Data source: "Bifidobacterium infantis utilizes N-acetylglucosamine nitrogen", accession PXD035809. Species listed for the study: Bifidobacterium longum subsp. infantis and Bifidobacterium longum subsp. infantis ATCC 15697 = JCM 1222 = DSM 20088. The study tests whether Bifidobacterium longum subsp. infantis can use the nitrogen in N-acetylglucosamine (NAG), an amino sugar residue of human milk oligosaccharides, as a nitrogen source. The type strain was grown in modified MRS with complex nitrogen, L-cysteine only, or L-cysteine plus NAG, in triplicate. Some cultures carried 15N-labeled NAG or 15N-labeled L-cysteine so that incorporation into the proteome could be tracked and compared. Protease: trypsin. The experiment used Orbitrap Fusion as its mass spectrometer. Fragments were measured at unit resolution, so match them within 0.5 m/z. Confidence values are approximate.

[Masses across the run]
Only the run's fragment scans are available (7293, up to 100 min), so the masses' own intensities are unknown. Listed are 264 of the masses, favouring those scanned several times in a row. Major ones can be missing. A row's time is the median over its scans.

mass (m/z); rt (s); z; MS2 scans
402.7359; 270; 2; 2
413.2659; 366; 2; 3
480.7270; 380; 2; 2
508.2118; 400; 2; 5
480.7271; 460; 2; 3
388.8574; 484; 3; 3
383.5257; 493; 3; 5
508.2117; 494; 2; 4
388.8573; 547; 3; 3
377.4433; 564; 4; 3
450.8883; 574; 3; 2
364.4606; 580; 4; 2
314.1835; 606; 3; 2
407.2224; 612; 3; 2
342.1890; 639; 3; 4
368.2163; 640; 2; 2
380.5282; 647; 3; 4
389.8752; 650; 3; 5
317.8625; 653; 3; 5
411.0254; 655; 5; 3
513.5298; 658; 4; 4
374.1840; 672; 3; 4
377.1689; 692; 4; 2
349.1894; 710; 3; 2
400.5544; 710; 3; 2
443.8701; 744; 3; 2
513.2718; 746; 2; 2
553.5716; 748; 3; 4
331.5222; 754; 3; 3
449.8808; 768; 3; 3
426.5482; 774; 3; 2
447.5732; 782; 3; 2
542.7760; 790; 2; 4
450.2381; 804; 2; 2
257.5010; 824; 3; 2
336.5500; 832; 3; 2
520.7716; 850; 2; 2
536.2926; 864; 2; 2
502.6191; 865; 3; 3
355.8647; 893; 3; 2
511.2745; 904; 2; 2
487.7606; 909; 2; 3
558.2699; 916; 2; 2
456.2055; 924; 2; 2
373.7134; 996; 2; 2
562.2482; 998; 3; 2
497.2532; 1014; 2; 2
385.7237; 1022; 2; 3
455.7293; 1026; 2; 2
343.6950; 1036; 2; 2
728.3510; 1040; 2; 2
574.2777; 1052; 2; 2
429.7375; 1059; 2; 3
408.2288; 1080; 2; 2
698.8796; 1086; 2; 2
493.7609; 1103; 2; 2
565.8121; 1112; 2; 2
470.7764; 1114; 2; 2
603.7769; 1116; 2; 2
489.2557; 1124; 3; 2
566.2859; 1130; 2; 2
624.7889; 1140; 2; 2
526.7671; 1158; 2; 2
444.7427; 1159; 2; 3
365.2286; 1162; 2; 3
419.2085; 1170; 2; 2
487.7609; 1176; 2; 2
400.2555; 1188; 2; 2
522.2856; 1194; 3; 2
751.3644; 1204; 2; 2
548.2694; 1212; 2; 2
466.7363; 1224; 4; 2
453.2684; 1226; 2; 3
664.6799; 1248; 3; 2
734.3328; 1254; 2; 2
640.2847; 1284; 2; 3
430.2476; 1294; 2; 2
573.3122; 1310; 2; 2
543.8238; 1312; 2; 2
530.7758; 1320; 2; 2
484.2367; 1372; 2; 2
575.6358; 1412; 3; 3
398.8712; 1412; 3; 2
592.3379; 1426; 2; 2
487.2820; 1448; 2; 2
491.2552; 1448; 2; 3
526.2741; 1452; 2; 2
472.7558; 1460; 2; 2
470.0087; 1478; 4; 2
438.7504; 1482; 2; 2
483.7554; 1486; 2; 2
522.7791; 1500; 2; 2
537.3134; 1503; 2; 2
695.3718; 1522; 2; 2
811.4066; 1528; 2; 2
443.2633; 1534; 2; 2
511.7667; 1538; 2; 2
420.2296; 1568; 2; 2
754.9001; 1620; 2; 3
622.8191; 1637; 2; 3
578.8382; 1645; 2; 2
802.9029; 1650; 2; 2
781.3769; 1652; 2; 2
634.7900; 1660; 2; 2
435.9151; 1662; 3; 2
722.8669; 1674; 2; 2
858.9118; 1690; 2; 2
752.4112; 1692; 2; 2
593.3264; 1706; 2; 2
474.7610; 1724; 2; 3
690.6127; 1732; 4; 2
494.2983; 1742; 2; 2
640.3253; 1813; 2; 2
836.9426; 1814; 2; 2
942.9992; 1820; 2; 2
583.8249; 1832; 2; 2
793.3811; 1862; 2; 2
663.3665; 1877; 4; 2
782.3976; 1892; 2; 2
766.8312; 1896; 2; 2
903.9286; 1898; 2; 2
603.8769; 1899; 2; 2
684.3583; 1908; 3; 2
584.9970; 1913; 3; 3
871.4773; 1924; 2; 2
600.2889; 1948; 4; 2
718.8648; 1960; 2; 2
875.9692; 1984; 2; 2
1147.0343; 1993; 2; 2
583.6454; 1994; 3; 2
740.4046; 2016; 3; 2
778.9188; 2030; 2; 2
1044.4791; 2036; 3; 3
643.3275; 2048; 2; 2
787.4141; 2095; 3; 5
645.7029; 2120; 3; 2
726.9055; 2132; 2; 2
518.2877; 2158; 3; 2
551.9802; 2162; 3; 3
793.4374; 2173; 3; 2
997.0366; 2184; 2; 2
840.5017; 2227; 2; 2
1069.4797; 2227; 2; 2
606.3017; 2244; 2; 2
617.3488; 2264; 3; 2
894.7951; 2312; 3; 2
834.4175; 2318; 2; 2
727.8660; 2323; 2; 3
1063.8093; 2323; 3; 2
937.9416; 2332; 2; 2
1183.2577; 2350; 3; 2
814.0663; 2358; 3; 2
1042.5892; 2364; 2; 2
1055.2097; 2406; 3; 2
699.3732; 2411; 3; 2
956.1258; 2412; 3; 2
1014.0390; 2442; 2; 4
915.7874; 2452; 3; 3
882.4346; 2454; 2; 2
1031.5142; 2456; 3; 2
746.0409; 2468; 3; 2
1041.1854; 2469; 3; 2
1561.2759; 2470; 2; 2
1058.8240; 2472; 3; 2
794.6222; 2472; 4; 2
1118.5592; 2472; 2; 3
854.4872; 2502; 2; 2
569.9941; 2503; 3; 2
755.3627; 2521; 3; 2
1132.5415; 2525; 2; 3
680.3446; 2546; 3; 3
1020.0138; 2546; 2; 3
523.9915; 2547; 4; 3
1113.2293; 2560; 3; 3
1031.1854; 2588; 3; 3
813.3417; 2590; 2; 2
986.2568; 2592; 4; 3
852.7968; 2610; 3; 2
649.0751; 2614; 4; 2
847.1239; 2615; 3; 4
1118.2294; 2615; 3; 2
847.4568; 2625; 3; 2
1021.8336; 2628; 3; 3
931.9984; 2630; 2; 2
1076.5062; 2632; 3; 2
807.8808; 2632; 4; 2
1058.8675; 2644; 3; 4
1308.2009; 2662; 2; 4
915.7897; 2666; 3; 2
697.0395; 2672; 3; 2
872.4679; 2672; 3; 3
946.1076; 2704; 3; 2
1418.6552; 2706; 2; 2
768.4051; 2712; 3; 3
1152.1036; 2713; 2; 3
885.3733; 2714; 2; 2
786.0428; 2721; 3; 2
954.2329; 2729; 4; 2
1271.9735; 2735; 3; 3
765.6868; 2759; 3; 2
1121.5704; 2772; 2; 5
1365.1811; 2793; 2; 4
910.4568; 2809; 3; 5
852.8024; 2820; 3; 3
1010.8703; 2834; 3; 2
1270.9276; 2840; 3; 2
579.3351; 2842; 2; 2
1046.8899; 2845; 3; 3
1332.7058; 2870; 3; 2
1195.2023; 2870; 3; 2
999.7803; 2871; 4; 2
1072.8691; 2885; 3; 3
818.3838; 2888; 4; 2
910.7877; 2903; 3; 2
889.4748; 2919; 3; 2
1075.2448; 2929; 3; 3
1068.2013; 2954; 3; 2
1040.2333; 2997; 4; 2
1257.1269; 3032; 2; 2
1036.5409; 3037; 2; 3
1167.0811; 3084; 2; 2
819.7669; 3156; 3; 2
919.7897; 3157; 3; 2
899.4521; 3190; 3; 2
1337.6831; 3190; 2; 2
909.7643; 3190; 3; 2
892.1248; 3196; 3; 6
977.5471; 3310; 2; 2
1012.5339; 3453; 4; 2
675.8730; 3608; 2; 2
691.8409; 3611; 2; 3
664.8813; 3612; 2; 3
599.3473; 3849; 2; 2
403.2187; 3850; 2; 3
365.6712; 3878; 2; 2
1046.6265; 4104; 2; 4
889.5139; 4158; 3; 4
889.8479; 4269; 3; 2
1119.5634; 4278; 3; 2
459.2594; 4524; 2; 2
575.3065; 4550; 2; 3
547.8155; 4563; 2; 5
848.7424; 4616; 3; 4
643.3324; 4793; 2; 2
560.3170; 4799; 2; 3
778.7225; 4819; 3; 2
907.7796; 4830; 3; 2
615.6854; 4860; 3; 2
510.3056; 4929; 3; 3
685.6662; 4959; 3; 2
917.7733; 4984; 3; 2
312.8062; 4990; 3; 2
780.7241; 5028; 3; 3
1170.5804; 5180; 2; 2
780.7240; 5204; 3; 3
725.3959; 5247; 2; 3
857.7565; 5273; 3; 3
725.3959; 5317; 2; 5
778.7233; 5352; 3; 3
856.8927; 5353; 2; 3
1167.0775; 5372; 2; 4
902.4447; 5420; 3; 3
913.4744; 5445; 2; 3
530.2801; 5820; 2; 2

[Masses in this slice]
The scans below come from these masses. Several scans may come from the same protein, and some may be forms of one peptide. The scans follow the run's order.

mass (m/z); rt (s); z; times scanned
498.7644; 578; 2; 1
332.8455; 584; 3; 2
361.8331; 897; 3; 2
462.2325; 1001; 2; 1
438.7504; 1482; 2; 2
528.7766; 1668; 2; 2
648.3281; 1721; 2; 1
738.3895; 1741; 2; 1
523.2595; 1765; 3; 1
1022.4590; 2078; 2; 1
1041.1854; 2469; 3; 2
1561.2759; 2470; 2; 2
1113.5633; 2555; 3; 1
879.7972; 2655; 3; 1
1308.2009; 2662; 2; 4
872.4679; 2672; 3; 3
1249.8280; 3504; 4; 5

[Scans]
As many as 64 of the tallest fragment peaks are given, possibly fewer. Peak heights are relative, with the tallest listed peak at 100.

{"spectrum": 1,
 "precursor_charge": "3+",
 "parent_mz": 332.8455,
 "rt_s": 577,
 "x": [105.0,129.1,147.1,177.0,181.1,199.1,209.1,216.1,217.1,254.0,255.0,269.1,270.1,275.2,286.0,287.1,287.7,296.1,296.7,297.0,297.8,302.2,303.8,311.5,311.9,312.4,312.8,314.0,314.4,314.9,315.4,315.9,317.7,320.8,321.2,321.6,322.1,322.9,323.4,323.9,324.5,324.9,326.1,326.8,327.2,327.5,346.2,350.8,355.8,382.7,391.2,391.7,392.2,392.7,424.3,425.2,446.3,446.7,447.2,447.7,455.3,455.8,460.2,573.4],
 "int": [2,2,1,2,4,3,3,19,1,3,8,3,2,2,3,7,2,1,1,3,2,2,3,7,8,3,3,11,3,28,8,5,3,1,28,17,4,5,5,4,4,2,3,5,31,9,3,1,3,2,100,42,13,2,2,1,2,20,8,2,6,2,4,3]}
Fragment assignments: 216.1 b2, 327.2 parent-H2O 3+, 346.2 y4, 391.2 y8 2+, 424.3 b4, 460.2 y5, 573.4 y6
Shortlist:
* SQAHINAGAK - confident

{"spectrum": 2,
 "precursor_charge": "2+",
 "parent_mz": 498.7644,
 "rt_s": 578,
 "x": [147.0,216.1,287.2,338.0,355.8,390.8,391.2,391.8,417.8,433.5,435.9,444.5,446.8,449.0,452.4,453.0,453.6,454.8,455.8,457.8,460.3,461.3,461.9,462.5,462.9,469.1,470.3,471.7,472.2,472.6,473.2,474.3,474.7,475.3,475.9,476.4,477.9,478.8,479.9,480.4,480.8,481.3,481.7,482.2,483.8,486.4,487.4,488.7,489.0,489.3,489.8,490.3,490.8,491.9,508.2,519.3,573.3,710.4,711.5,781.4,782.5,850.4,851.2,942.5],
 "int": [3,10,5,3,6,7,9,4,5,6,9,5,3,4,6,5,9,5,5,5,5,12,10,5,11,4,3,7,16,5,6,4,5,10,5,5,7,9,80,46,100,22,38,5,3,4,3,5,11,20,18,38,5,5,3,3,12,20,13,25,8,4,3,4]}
The same neutral mass as scan 1, at another charge and at about the same time. Recurring here: scan 1's b2, y5, y6 and y8 2+.
Fragment assignments: 147.0 y1, 216.1 b2, 287.2 b3, 391.2 y8 2+, 460.3 y5, 489.8 parent-H2O 2+, 519.3 b5-H2O, 573.3 y6, 710.4 y7, 781.4 y8, 782.5 y8 M+1, 850.4 b9
Shortlist:
* SQAHINAGAK - confident

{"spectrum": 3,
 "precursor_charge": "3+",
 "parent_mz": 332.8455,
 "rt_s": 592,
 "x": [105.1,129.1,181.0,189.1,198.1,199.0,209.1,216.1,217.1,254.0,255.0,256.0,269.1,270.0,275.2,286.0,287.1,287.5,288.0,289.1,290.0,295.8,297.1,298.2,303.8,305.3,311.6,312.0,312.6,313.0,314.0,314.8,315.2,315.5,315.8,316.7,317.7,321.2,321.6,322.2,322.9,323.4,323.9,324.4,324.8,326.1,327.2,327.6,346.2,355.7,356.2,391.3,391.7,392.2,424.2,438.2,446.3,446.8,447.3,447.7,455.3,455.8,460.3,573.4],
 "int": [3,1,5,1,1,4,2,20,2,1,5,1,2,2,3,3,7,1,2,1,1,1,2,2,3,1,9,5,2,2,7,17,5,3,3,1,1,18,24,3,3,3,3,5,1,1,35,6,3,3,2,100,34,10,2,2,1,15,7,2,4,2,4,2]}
Same precursor as scan 1 and at about the same time. Recurring here: scan 1's b2, b4, y4, y5, y6 and y8 2+.
Fragment assignments: 216.1 b2, 275.2 y3, 327.2 parent-H2O 3+, 346.2 y4, 355.7 y7 2+, 391.3 y8 2+, 424.2 b4, 455.3 y9 2+, 460.3 y5, 573.4 y6
Shortlist:
* SQAHINAGAK - confident

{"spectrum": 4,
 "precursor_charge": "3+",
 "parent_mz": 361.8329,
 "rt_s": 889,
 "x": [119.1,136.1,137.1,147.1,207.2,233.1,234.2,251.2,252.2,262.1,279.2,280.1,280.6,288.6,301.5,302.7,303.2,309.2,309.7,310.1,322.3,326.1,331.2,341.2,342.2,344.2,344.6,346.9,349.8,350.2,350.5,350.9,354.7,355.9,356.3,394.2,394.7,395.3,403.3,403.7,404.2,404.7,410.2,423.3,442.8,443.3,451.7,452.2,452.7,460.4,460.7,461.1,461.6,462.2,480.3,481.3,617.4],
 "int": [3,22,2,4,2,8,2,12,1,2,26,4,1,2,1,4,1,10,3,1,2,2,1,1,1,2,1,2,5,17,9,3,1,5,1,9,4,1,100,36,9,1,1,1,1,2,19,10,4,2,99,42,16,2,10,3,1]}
Fragment assignments: 136.1 Imm-Y, 251.2 a2, 279.2 b2, 302.7 b5 2+, 309.2 y5 2+, 394.2 y7-H2O 2+, 403.3 y7 2+, 451.7 y8-H2O 2+, 460.7 y8 2+, 480.3 y4, 481.3 y4 M+1
Shortlist:
* YDSTHGTFR - confident

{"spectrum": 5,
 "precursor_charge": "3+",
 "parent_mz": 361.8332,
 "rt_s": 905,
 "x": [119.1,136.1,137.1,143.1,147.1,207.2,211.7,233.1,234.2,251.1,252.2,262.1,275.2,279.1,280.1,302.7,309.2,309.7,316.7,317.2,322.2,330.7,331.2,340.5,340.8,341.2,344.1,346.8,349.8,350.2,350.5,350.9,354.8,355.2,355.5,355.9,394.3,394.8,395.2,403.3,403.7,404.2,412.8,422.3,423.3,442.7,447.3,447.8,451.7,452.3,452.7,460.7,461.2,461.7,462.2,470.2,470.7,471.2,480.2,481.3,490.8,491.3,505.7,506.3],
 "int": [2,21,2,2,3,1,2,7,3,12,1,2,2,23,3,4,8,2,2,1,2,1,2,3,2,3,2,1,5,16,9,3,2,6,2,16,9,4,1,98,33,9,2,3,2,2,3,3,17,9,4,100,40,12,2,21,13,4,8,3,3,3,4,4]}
Same precursor as scan 4 and at about the same time. The peaks in common include that scan's b2, y4, y5 2+, y7 2+ and y8 2+.
Fragment assignments: 136.1 Imm-Y, 251.1 a2, 279.1 b2, 309.2 y5 2+, 355.9 parent-H2O 3+, 394.3 y7-H2O 2+, 403.3 y7 2+, 451.7 y8-H2O 2+, 460.7 y8 2+, 480.2 y4, 481.3 y4 M+1
Shortlist:
* YDSTHGTFR - confident

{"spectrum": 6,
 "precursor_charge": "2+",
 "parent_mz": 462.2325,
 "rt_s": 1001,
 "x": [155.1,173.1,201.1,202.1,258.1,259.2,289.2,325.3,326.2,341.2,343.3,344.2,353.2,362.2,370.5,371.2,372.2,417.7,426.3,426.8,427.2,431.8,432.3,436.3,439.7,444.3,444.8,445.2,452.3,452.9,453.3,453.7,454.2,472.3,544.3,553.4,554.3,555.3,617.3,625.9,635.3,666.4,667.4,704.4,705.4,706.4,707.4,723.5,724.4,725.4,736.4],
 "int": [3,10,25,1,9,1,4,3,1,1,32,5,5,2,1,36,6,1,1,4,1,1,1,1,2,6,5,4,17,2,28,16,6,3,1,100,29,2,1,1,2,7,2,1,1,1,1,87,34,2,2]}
Fragment assignments: 173.1 a2, 201.1 b2, 258.1 b3, 289.2 y2, 343.3 a4, 353.2 b4-H2O, 371.2 b4, 372.2 b4 M+1, 426.8 y7 2+, 444.3 a5, 452.3 y3, 453.3 parent-H2O 2+, 472.3 b5, 553.4 y4, 554.3 y4 M+1, 635.3 b6, 666.4 y5, 667.4 y5 M+1, 723.5 y6, 724.4 y6 M+1
Shortlist:
* AEGITYNR - confident

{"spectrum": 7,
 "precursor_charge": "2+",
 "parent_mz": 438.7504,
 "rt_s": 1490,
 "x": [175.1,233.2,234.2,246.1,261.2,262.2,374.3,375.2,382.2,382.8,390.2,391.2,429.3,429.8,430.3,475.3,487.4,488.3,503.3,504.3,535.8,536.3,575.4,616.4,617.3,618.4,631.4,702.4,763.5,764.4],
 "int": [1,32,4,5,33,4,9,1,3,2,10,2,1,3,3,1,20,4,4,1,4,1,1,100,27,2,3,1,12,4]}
Fragment assignments: 233.2 a2, 246.1 y2, 261.2 b2, 374.3 y3, 375.2 y3 M+1, 382.2 y6 2+, 390.2 b3, 391.2 b3 M+1, 429.8 parent-H2O 2+, 487.4 y4, 488.3 y4 M+1, 503.3 b4, 504.3 b4 M+1, 616.4 y5, 617.3 y5 M+1, 631.4 b5, 702.4 b6, 763.5 y6, 764.4 y6 M+1
Shortlist:
* IFELQAR - confident

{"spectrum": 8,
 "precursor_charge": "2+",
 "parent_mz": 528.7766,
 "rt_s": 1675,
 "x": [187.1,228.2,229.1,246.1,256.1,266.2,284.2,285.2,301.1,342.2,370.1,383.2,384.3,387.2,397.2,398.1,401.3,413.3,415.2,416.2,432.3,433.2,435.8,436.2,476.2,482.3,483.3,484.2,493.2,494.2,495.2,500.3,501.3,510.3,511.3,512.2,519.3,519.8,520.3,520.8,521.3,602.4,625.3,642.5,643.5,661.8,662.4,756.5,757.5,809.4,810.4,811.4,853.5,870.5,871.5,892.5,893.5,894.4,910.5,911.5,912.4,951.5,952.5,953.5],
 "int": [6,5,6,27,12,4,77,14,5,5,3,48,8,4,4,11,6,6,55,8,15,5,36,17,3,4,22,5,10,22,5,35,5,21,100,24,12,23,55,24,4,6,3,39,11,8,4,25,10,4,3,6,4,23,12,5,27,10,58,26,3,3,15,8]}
Fragment assignments: 187.1 b2, 228.2 y2-H2O, 229.1 y2-NH3, 246.1 y2, 284.2 b3-NH3, 301.1 b3, 387.2 a4, 397.2 b4-H2O, 398.1 b4-NH3, 415.2 b4, 416.2 b4 M+1, 432.3 y3, 433.2 y3 M+1, 435.8 y7 2+, 510.3 b5-H2O, 511.3 b5-NH3, 512.2 b5-NH3 M+1, 519.8 parent-H2O 2+, 625.3 b6, 642.5 y5, 643.5 y5 M+1, 756.5 y6, 757.5 y6 M+1, 811.4 b7, 853.5 y7-NH3, 870.5 y7, 871.5 y7 M+1, 892.5 b8-H2O, 893.5 b8-NH3, 894.4 b8-NH3 M+1, 910.5 b8, 911.5 b8 M+1
Shortlist:
* DANNIPWVK - fairly confident

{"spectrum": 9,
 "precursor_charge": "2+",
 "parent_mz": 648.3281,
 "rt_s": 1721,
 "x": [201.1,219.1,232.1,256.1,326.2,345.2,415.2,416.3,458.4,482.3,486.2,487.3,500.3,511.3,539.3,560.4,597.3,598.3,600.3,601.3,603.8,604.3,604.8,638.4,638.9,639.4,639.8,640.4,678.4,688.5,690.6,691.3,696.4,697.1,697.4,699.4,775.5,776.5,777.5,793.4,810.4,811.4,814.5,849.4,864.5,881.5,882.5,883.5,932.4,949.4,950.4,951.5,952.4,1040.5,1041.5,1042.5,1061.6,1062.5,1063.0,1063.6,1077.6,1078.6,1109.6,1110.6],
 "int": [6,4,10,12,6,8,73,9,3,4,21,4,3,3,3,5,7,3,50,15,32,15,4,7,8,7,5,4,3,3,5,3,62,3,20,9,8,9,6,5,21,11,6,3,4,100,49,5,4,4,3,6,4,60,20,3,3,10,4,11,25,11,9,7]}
Fragment assignments: 201.1 y2-H2O, 219.1 y2, 256.1 b3, 415.2 y4, 416.3 y4 M+1, 482.3 b5, 486.2 y5, 487.3 y5 M+1, 597.3 b6, 598.3 b6 M+1, 600.3 y6, 601.3 y6 M+1, 639.4 parent-H2O 2+, 678.4 b7-H2O, 696.4 b7, 699.4 y7, 793.4 b8-NH3, 810.4 b8, 811.4 b8 M+1, 814.5 y8, 864.5 b9-NH3, 881.5 b9, 882.5 b9 M+1, 1040.5 y10, 1041.5 y10 M+1, 1077.6 b11, 1078.6 b11 M+1
Shortlist:
* AALPEDVNAPVEA - confident

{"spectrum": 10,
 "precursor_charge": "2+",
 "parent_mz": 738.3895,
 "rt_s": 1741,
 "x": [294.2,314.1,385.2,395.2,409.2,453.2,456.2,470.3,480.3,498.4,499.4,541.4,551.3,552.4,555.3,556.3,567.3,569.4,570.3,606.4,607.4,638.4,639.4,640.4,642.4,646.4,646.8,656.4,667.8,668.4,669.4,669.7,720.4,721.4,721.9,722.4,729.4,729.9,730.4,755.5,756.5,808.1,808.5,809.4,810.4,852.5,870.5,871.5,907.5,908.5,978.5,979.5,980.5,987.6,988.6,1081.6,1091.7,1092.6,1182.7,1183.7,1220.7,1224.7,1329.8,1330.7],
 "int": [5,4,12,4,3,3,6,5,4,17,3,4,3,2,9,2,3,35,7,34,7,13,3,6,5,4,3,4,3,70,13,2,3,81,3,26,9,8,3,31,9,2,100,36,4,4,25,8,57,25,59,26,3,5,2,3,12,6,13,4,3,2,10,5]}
Fragment assignments: 294.2 y2, 385.2 b4, 395.2 y3, 470.3 a5, 480.3 b5-H2O, 498.4 b5, 499.4 b5 M+1, 541.4 a6, 551.3 b6-H2O, 569.4 b6, 570.3 b6 M+1, 606.4 y5, 607.4 y5 M+1, 640.4 a7, 646.4 y12 2+, 668.4 b7, 669.4 b7 M+1, 721.4 y6, 729.4 parent-H2O 2+, 755.5 b8, 756.5 b8 M+1, 808.5 y7, 809.4 y7 M+1, 852.5 b9-H2O, 870.5 b9, 871.5 b9 M+1, 907.5 y8, 908.5 y8 M+1, 978.5 y9, 979.5 y9 M+1, 1081.6 b11, 1091.7 y10, 1092.6 y10 M+1, 1182.7 b12, 1183.7 b12 M+1, 1220.7 y11, 1329.8 b13, 1330.7 b13 M+1
Shortlist:
* ALAEIAVSDPNTFK - confident

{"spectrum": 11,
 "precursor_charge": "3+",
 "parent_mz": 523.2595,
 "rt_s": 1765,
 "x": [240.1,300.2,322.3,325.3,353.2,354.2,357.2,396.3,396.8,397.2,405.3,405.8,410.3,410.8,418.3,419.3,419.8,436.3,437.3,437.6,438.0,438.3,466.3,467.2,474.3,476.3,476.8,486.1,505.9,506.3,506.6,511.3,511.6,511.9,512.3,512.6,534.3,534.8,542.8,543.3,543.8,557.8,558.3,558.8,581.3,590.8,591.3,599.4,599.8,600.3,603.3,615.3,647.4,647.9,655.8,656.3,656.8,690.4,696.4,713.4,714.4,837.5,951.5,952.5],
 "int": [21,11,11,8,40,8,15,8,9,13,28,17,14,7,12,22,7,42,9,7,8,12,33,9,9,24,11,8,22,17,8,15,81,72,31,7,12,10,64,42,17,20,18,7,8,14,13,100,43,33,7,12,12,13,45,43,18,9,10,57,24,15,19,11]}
Fragment assignments: 240.1 b2-H2O, 322.3 y2, 353.2 b3-H2O, 354.2 b3-H2O M+1, 418.3 y3-H2O, 419.3 y3-NH3 or b7-H2O 2+, 436.3 y3, 437.3 y3 M+1, 437.6 y10 3+, 466.3 b4-H2O, 467.2 b4-H2O M+1, 474.3 y7 2+, 542.8 y8 2+, 581.3 y4-H2O, 599.4 y4, 603.3 b5-H2O, 655.8 y10 2+, 696.4 y5-NH3, 713.4 y5, 714.4 y5 M+1
Shortlist:
* EQLLHSFNYNFR - confident

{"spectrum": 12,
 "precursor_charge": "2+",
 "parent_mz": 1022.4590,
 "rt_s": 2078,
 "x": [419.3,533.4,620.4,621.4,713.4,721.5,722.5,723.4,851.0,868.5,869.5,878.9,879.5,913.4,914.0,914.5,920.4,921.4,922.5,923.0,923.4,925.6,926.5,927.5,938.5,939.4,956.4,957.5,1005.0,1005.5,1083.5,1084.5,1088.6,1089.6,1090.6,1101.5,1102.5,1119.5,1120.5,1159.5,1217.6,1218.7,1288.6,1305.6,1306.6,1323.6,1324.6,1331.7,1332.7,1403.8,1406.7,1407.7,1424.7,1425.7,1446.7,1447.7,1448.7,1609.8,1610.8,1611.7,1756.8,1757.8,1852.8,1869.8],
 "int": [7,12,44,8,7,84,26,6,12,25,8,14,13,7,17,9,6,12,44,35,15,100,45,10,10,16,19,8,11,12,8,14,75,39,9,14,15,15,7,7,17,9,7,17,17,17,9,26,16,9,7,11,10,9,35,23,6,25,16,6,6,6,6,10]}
Fragment assignments: 419.3 y3, 533.4 y4, 620.4 y5, 621.4 y5 M+1, 713.4 b6, 721.5 y6, 722.5 y6 M+1, 868.5 y7, 869.5 y7 M+1, 878.9 y14 2+, 913.4 y15-H2O 2+, 922.5 y15 2+, 925.6 y8, 926.5 y8 M+1, 938.5 b8-H2O, 939.4 b8-NH3, 956.4 b8, 957.5 b8 M+1, 1088.6 y9, 1089.6 y9 M+1, 1101.5 b9-H2O, 1102.5 b9-NH3, 1119.5 b9, 1120.5 b9 M+1, 1159.5 b10-NH3, 1217.6 y10, 1218.7 y10 M+1, 1305.6 b11-H2O, 1323.6 b11, 1324.6 b11 M+1, 1331.7 y11, 1332.7 y11 M+1, 1406.7 b12-H2O, 1407.7 b12-NH3, 1424.7 b12, 1425.7 b12 M+1, 1446.7 y12, 1447.7 y12 M+1, 1609.8 y13, 1610.8 y13 M+1, 1852.8 b16-NH3, 1869.8 b16
Shortlist:
* TVSFYDNEYGFTSNMIR - confident

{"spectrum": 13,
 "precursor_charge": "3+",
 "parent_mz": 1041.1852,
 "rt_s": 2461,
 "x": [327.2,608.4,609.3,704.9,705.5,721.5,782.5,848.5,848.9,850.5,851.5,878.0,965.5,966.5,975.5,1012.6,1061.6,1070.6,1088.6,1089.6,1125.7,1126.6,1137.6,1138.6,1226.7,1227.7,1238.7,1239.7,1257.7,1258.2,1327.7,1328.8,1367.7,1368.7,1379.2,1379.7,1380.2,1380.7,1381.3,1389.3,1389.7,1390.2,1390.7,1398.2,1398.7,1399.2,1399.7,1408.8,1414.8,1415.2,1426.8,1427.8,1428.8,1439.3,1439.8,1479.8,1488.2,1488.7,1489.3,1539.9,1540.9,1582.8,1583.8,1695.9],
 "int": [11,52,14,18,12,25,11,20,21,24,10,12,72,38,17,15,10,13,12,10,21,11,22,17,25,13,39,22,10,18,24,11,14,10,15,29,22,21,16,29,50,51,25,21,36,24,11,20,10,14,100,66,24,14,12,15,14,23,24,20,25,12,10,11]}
Fragment assignments: 327.2 b3, 608.4 y5, 609.3 y5 M+1, 704.9 b14-H2O 2+, 721.5 y6, 782.5 b8, 848.5 y15 2+, 850.5 y7, 851.5 y7 M+1, 878.0 b17 2+, 965.5 y8, 966.5 y8 M+1, 1012.6 b10, 1125.7 b11, 1126.6 b11 M+1, 1137.6 y10, 1138.6 y10 M+1, 1226.7 b12, 1227.7 b12 M+1, 1238.7 y11, 1239.7 y11 M+1, 1257.7 b24 2+, 1327.7 b13, 1328.8 b13 M+1, 1367.7 y12, 1368.7 y12 M+1, 1379.2 b26 2+, 1389.3 y26-H2O 2+, 1398.2 y26 2+, 1408.8 b14-H2O, 1414.8 b27 2+, 1426.8 b14, 1427.8 b14 M+1, 1488.2 b28 2+, 1539.9 b15, 1582.8 y14, 1583.8 y14 M+1, 1695.9 y15
Shortlist:
* VQVPDGSVTELTTVLNTETTADEINEAFK - confident

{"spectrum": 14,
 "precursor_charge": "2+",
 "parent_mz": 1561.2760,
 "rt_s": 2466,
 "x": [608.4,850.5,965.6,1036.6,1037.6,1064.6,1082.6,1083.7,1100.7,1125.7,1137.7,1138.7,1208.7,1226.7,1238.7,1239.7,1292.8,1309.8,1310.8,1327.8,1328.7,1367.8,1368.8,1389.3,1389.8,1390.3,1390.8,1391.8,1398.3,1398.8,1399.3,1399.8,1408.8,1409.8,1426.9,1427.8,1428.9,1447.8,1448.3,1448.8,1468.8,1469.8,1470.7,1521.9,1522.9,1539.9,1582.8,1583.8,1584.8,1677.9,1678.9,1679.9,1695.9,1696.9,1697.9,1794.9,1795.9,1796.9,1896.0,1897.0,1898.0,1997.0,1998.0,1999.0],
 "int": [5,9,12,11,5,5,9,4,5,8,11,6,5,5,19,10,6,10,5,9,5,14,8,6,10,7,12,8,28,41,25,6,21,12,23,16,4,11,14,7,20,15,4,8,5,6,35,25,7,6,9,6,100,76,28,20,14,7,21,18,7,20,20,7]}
Same neutral mass as scan 13, at another charge and at about the same time. Recurring here: scan 13's y7, y8, y10, y11, y12, y14, y15 and y26 2+.
Fragment assignments: 608.4 y5, 850.5 y7, 965.6 y8, 1036.6 y9, 1037.6 y9 M+1, 1125.7 b11, 1137.7 y10, 1138.7 y10 M+1, 1208.7 b12-H2O, 1226.7 b12, 1238.7 y11, 1239.7 y11 M+1, 1309.8 b13-H2O, 1327.8 b13, 1328.7 b13 M+1, 1367.8 y12, 1368.8 y12 M+1, 1389.3 y26-H2O 2+, 1398.3 y26 2+, 1408.8 b14-H2O, 1426.9 b14, 1427.8 b14 M+1, 1447.8 y27 2+, 1468.8 y13, 1469.8 y13 M+1, 1521.9 b15-H2O, 1539.9 b15, 1582.8 y14, 1583.8 y14 M+1, 1677.9 y15-H2O, 1678.9 y15-NH3, 1679.9 y15-NH3 M+1, 1695.9 y15, 1696.9 y15 M+1, 1794.9 y16, 1795.9 y16 M+1, 1896.0 y17, 1897.0 y17 M+1, 1997.0 y18, 1998.0 y18 M+1
Shortlist:
* VQVPDGSVTELTTVLNTETTADEINEAFK - confident

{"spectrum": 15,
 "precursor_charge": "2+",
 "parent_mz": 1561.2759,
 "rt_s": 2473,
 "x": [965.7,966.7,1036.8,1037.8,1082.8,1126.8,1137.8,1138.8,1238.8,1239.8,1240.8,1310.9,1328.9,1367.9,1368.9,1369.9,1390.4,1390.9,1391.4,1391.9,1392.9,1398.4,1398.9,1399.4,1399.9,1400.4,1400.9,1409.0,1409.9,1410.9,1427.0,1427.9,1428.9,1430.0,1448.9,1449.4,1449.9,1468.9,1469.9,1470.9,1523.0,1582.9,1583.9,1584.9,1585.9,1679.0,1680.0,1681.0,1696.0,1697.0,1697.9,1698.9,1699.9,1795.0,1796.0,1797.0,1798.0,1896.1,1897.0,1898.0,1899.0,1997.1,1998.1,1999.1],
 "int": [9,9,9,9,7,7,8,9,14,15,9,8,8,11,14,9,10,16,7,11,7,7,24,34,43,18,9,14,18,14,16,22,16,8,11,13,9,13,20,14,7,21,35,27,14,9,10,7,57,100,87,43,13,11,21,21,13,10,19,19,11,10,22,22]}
Same precursor as scan 14 and at about the same time. The peaks in common include scan 14's y12, y13, y14, y15, y16, y17, y18 and y26 2+.
Fragment assignments: 965.7 y8, 1036.8 y9, 1137.8 y10, 1238.8 y11, 1310.9 b13-NH3, 1367.9 y12, 1398.4 y26 2+, 1409.0 b14-H2O, 1409.9 b14-NH3, 1410.9 b14-NH3 M+1, 1427.0 b14, 1468.9 y13, 1523.0 b15-NH3, 1582.9 y14, 1679.0 y15-NH3, 1680.0 y15-NH3 M+1, 1696.0 y15, 1795.0 y16, 1896.1 y17, 1997.1 y18
Shortlist:
* VQVPDGSVTELTTVLNTETTADEINEAFK - fairly confident

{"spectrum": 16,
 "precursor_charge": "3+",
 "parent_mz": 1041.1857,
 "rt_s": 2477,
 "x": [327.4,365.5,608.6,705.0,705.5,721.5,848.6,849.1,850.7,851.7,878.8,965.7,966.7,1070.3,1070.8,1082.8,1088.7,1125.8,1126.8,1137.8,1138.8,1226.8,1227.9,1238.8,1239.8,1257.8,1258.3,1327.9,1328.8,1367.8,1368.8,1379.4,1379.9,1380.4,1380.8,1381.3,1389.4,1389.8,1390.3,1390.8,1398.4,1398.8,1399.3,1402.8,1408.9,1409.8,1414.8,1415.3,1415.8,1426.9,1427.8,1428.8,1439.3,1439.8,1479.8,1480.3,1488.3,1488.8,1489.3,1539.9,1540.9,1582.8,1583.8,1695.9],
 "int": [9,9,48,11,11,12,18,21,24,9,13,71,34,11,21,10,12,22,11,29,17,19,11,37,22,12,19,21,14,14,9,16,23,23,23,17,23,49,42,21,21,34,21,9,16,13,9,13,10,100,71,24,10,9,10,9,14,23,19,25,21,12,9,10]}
The same precursor as scan 13 and at about the same time. Recurring here: scan 13's y8, y10, y11, y12, y14, y15, y15 2+ and y26 2+.
Fragment assignments: 327.4 b3, 365.5 y3, 608.6 y5, 721.5 y6, 848.6 y15 2+, 850.7 y7, 851.7 y7 M+1, 965.7 y8, 966.7 y8 M+1, 1070.3 b21-H2O 2+, 1125.8 b11, 1126.8 b11 M+1, 1137.8 y10, 1138.8 y10 M+1, 1226.8 b12, 1227.9 b12 M+1, 1238.8 y11, 1239.8 y11 M+1, 1257.8 b24 2+, 1327.9 b13, 1328.8 b13 M+1, 1367.8 y12, 1368.8 y12 M+1, 1379.4 b26 2+, 1398.4 y26 2+, 1414.8 b27 2+, 1426.9 b14, 1427.8 b14 M+1, 1488.3 b28 2+, 1539.9 b15, 1540.9 b15 M+1, 1582.8 y14, 1583.8 y14 M+1, 1695.9 y15
Shortlist:
* VQVPDGSVTELTTVLNTETTADEINEAFK - confident

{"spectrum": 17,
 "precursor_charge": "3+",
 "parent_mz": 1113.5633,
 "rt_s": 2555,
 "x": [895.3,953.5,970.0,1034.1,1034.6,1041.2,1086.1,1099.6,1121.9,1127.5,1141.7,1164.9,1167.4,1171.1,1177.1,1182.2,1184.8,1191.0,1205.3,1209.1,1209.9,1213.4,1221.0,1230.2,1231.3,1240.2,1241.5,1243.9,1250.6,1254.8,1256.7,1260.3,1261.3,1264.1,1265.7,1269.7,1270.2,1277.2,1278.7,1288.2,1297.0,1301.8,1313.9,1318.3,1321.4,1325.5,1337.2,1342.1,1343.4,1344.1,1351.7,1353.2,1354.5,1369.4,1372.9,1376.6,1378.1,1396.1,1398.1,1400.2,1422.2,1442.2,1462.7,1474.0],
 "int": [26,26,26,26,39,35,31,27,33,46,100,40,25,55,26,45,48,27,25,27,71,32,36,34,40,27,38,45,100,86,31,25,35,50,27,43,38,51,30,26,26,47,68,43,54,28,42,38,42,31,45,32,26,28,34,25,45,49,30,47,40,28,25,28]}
Fragment assignments: no ion series assigned
Shortlist: none found

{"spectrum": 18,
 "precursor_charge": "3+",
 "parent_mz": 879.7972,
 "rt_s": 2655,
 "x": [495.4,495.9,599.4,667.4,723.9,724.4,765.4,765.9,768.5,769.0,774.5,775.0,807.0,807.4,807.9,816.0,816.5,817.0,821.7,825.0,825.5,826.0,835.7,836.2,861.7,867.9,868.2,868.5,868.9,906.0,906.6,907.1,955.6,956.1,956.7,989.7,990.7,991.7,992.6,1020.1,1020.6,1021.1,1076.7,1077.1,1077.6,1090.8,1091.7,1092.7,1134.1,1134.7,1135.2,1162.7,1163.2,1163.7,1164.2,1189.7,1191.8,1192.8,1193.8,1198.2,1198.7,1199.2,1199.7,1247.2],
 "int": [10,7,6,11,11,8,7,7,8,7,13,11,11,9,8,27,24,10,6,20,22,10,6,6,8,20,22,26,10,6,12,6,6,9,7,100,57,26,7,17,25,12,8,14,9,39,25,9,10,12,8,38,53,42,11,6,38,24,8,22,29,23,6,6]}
Fragment assignments: no ion series assigned
Shortlist: none found

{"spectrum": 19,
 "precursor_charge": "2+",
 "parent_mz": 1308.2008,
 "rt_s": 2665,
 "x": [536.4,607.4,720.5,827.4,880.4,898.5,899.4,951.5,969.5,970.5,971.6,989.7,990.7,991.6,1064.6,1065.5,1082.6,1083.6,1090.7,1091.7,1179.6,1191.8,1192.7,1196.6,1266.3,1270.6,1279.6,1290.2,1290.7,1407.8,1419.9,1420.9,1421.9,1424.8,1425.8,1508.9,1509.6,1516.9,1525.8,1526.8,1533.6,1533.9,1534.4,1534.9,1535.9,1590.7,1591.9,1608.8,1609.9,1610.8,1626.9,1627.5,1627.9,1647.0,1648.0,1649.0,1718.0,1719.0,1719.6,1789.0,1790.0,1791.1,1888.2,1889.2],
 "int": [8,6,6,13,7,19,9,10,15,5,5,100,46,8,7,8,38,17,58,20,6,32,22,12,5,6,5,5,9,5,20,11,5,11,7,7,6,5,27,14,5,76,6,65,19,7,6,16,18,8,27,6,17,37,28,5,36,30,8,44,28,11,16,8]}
Fragment assignments: 536.4 y4, 607.4 y5, 720.5 y6, 827.4 b9, 880.4 b10-H2O, 898.5 b10, 899.4 b10 M+1, 951.5 b11-H2O, 969.5 b11, 970.5 b11 M+1, 989.7 y9, 990.7 y9 M+1, 1064.6 b12-H2O, 1065.5 b12-NH3, 1082.6 b12, 1083.6 b12 M+1, 1090.7 y10, 1091.7 y10 M+1, 1179.6 b13-NH3, 1191.8 y11, 1192.7 y11 M+1, 1196.6 b13, 1407.8 b15-NH3, 1419.9 y13, 1420.9 y13 M+1, 1424.8 b15, 1425.8 b15 M+1, 1508.9 b16-NH3, 1516.9 y14-NH3, 1525.8 b16, 1526.8 b16 M+1, 1533.9 y14, 1608.8 b17-H2O, 1609.9 b17-NH3, 1610.8 b17-NH3 M+1, 1626.9 b17, 1647.0 y15, 1648.0 y15 M+1, 1718.0 y16, 1719.0 y16 M+1, 1789.0 y17, 1790.0 y17 M+1, 1888.2 y18, 1889.2 y18 M+1
Shortlist:
* GGQAGDIEVAAINDLTTPATLAYLLK - confident

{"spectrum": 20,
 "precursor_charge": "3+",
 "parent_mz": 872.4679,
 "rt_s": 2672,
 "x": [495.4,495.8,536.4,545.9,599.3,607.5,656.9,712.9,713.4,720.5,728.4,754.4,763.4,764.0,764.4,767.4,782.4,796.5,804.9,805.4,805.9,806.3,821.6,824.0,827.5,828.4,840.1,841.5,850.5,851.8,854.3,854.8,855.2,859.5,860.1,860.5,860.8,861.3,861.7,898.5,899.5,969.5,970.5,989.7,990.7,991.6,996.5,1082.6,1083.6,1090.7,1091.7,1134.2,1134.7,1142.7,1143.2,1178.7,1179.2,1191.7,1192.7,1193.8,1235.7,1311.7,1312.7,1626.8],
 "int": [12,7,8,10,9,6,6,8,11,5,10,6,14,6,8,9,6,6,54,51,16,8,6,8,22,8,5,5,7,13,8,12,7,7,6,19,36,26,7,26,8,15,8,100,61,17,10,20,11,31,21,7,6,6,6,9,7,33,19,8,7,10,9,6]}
The same neutral mass as scan 19, in a different charge state and at about the same time. Shared peaks include scan 19's b12, b17, y4, y5, y6, y9, y10 and y11.
Fragment assignments: 495.4 y9 2+, 536.4 y4, 545.9 y10 2+, 599.3 b7, 607.5 y5, 712.9 b15 2+, 720.5 y6, 728.4 b8, 754.4 b16-H2O 2+, 763.4 b16 2+, 767.4 y14 2+, 804.9 b17-H2O 2+, 821.6 y7, 824.0 y15 2+, 827.5 b9, 828.4 b9 M+1, 850.5 y16-H2O 2+, 859.5 y16 2+, 898.5 b10, 899.5 b10 M+1, 969.5 b11, 970.5 b11 M+1, 989.7 y9, 990.7 y9 M+1, 1082.6 b12, 1083.6 b12 M+1, 1090.7 y10, 1091.7 y10 M+1, 1142.7 y22-H2O 2+, 1191.7 y11, 1192.7 y11 M+1, 1311.7 b14, 1312.7 b14 M+1, 1626.8 b17
Shortlist:
* GGQAGDIEVAAINDLTTPATLAYLLK - confident

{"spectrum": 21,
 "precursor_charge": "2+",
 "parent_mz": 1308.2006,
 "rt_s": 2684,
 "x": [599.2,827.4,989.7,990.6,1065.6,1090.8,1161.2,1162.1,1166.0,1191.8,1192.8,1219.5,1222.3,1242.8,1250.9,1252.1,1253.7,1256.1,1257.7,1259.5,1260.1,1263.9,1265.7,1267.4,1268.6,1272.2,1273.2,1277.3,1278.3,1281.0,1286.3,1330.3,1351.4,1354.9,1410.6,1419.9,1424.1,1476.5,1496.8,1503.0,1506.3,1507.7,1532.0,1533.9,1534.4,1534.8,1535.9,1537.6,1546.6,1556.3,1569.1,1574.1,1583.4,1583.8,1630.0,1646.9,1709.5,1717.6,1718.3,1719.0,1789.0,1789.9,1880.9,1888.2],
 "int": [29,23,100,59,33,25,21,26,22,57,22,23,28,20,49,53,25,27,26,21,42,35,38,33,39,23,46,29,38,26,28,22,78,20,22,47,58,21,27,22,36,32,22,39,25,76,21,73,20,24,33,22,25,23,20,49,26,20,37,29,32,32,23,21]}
Same precursor as scan 19 and at about the same time. Shared peaks include that scan's y9, y10, y11, y13, y14, y15, y17 and y18.
Fragment assignments: 599.2 b7, 827.4 b9, 989.7 y9, 990.6 y9 M+1, 1065.6 b12-NH3 or y20 2+, 1090.8 y10, 1191.8 y11, 1192.8 y11 M+1, 1419.9 y13, 1533.9 y14, 1630.0 y15-NH3, 1646.9 y15, 1789.0 y17, 1789.9 y17 M+1, 1888.2 y18
Shortlist:
* GGQAGDIEVAAINDLTTPATLAYLLK - fairly confident

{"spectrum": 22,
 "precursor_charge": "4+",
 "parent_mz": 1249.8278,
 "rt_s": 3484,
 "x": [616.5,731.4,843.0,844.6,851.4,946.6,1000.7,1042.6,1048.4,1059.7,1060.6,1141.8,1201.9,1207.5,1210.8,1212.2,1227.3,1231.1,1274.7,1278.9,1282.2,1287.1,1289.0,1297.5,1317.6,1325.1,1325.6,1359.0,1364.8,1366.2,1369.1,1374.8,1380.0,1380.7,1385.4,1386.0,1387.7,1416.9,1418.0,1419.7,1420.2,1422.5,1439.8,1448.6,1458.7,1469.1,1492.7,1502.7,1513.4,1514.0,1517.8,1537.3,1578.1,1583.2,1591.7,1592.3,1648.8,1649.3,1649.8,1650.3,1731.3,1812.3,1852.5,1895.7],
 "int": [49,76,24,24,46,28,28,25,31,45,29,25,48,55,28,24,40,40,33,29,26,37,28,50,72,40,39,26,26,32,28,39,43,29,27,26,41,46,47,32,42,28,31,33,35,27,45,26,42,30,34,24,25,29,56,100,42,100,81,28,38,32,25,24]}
Fragment assignments: no ion series assigned
Shortlist: no reliable match

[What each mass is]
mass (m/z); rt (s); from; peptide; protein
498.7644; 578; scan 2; SQAHINAGAK; Glyceraldehyde-3-phosphate dehydrogenase, type I (B7GQC0)
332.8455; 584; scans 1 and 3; SQAHINAGAK; Glyceraldehyde-3-phosphate dehydrogenase, type I (B7GQC0)
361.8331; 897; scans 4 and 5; YDSTHGTFR; Glyceraldehyde-3-phosphate dehydrogenase, type I (B7GQC0)
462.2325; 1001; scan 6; AEGITYNR; rplT
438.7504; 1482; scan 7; IFELQAR; Glyceraldehyde-3-phosphate dehydrogenase, type I (B7GQC0)
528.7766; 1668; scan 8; DANNIPWVK; Glyceraldehyde-3-phosphate dehydrogenase, type I (B7GQC0)
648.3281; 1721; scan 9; AALPEDVNAPVEA; rplT
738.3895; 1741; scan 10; ALAEIAVSDPNTFK; rplT
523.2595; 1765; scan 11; EQLLHSFNYNFR; rplT
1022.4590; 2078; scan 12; TVSFYDNEYGFTSNMIR; Glyceraldehyde-3-phosphate dehydrogenase, type I (B7GQC0)
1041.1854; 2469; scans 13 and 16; VQVPDGSVTELTTVLNTETTADEINEAFK; Glyceraldehyde-3-phosphate dehydrogenase, type I (B7GQC0)
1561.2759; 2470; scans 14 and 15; VQVPDGSVTELTTVLNTETTADEINEAFK; Glyceraldehyde-3-phosphate dehydrogenase, type I (B7GQC0)
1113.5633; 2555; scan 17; unlabelled; -
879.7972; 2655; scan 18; unlabelled; -
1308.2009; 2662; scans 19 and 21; GGQAGDIEVAAINDLTTPATLAYLLK; Glyceraldehyde-3-phosphate dehydrogenase, type I (B7GQC0)
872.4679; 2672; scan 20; GGQAGDIEVAAINDLTTPATLAYLLK; Glyceraldehyde-3-phosphate dehydrogenase, type I (B7GQC0)
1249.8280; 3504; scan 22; unlabelled; -

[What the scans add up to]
- Scans 1, 2, 3, 4, 5, 7, 8, 12, 13, 14, 15, 16, 19, 20 and 21: 7 peptides of Glyceraldehyde-3-phosphate dehydrogenase, type I (Blon_0900, B7GQC0). These scans cover residues 21-62, 92-100, 120-129, 250-278 and 326-342 of its 352 residues.
- Scans 6, 9, 10 and 11: 4 peptides of Large ribosomal subunit protein bL20 (rplT, B7GQC4). These scans cover residues 37-48, 71-78, 94-107 and 115-127 of its 127 residues.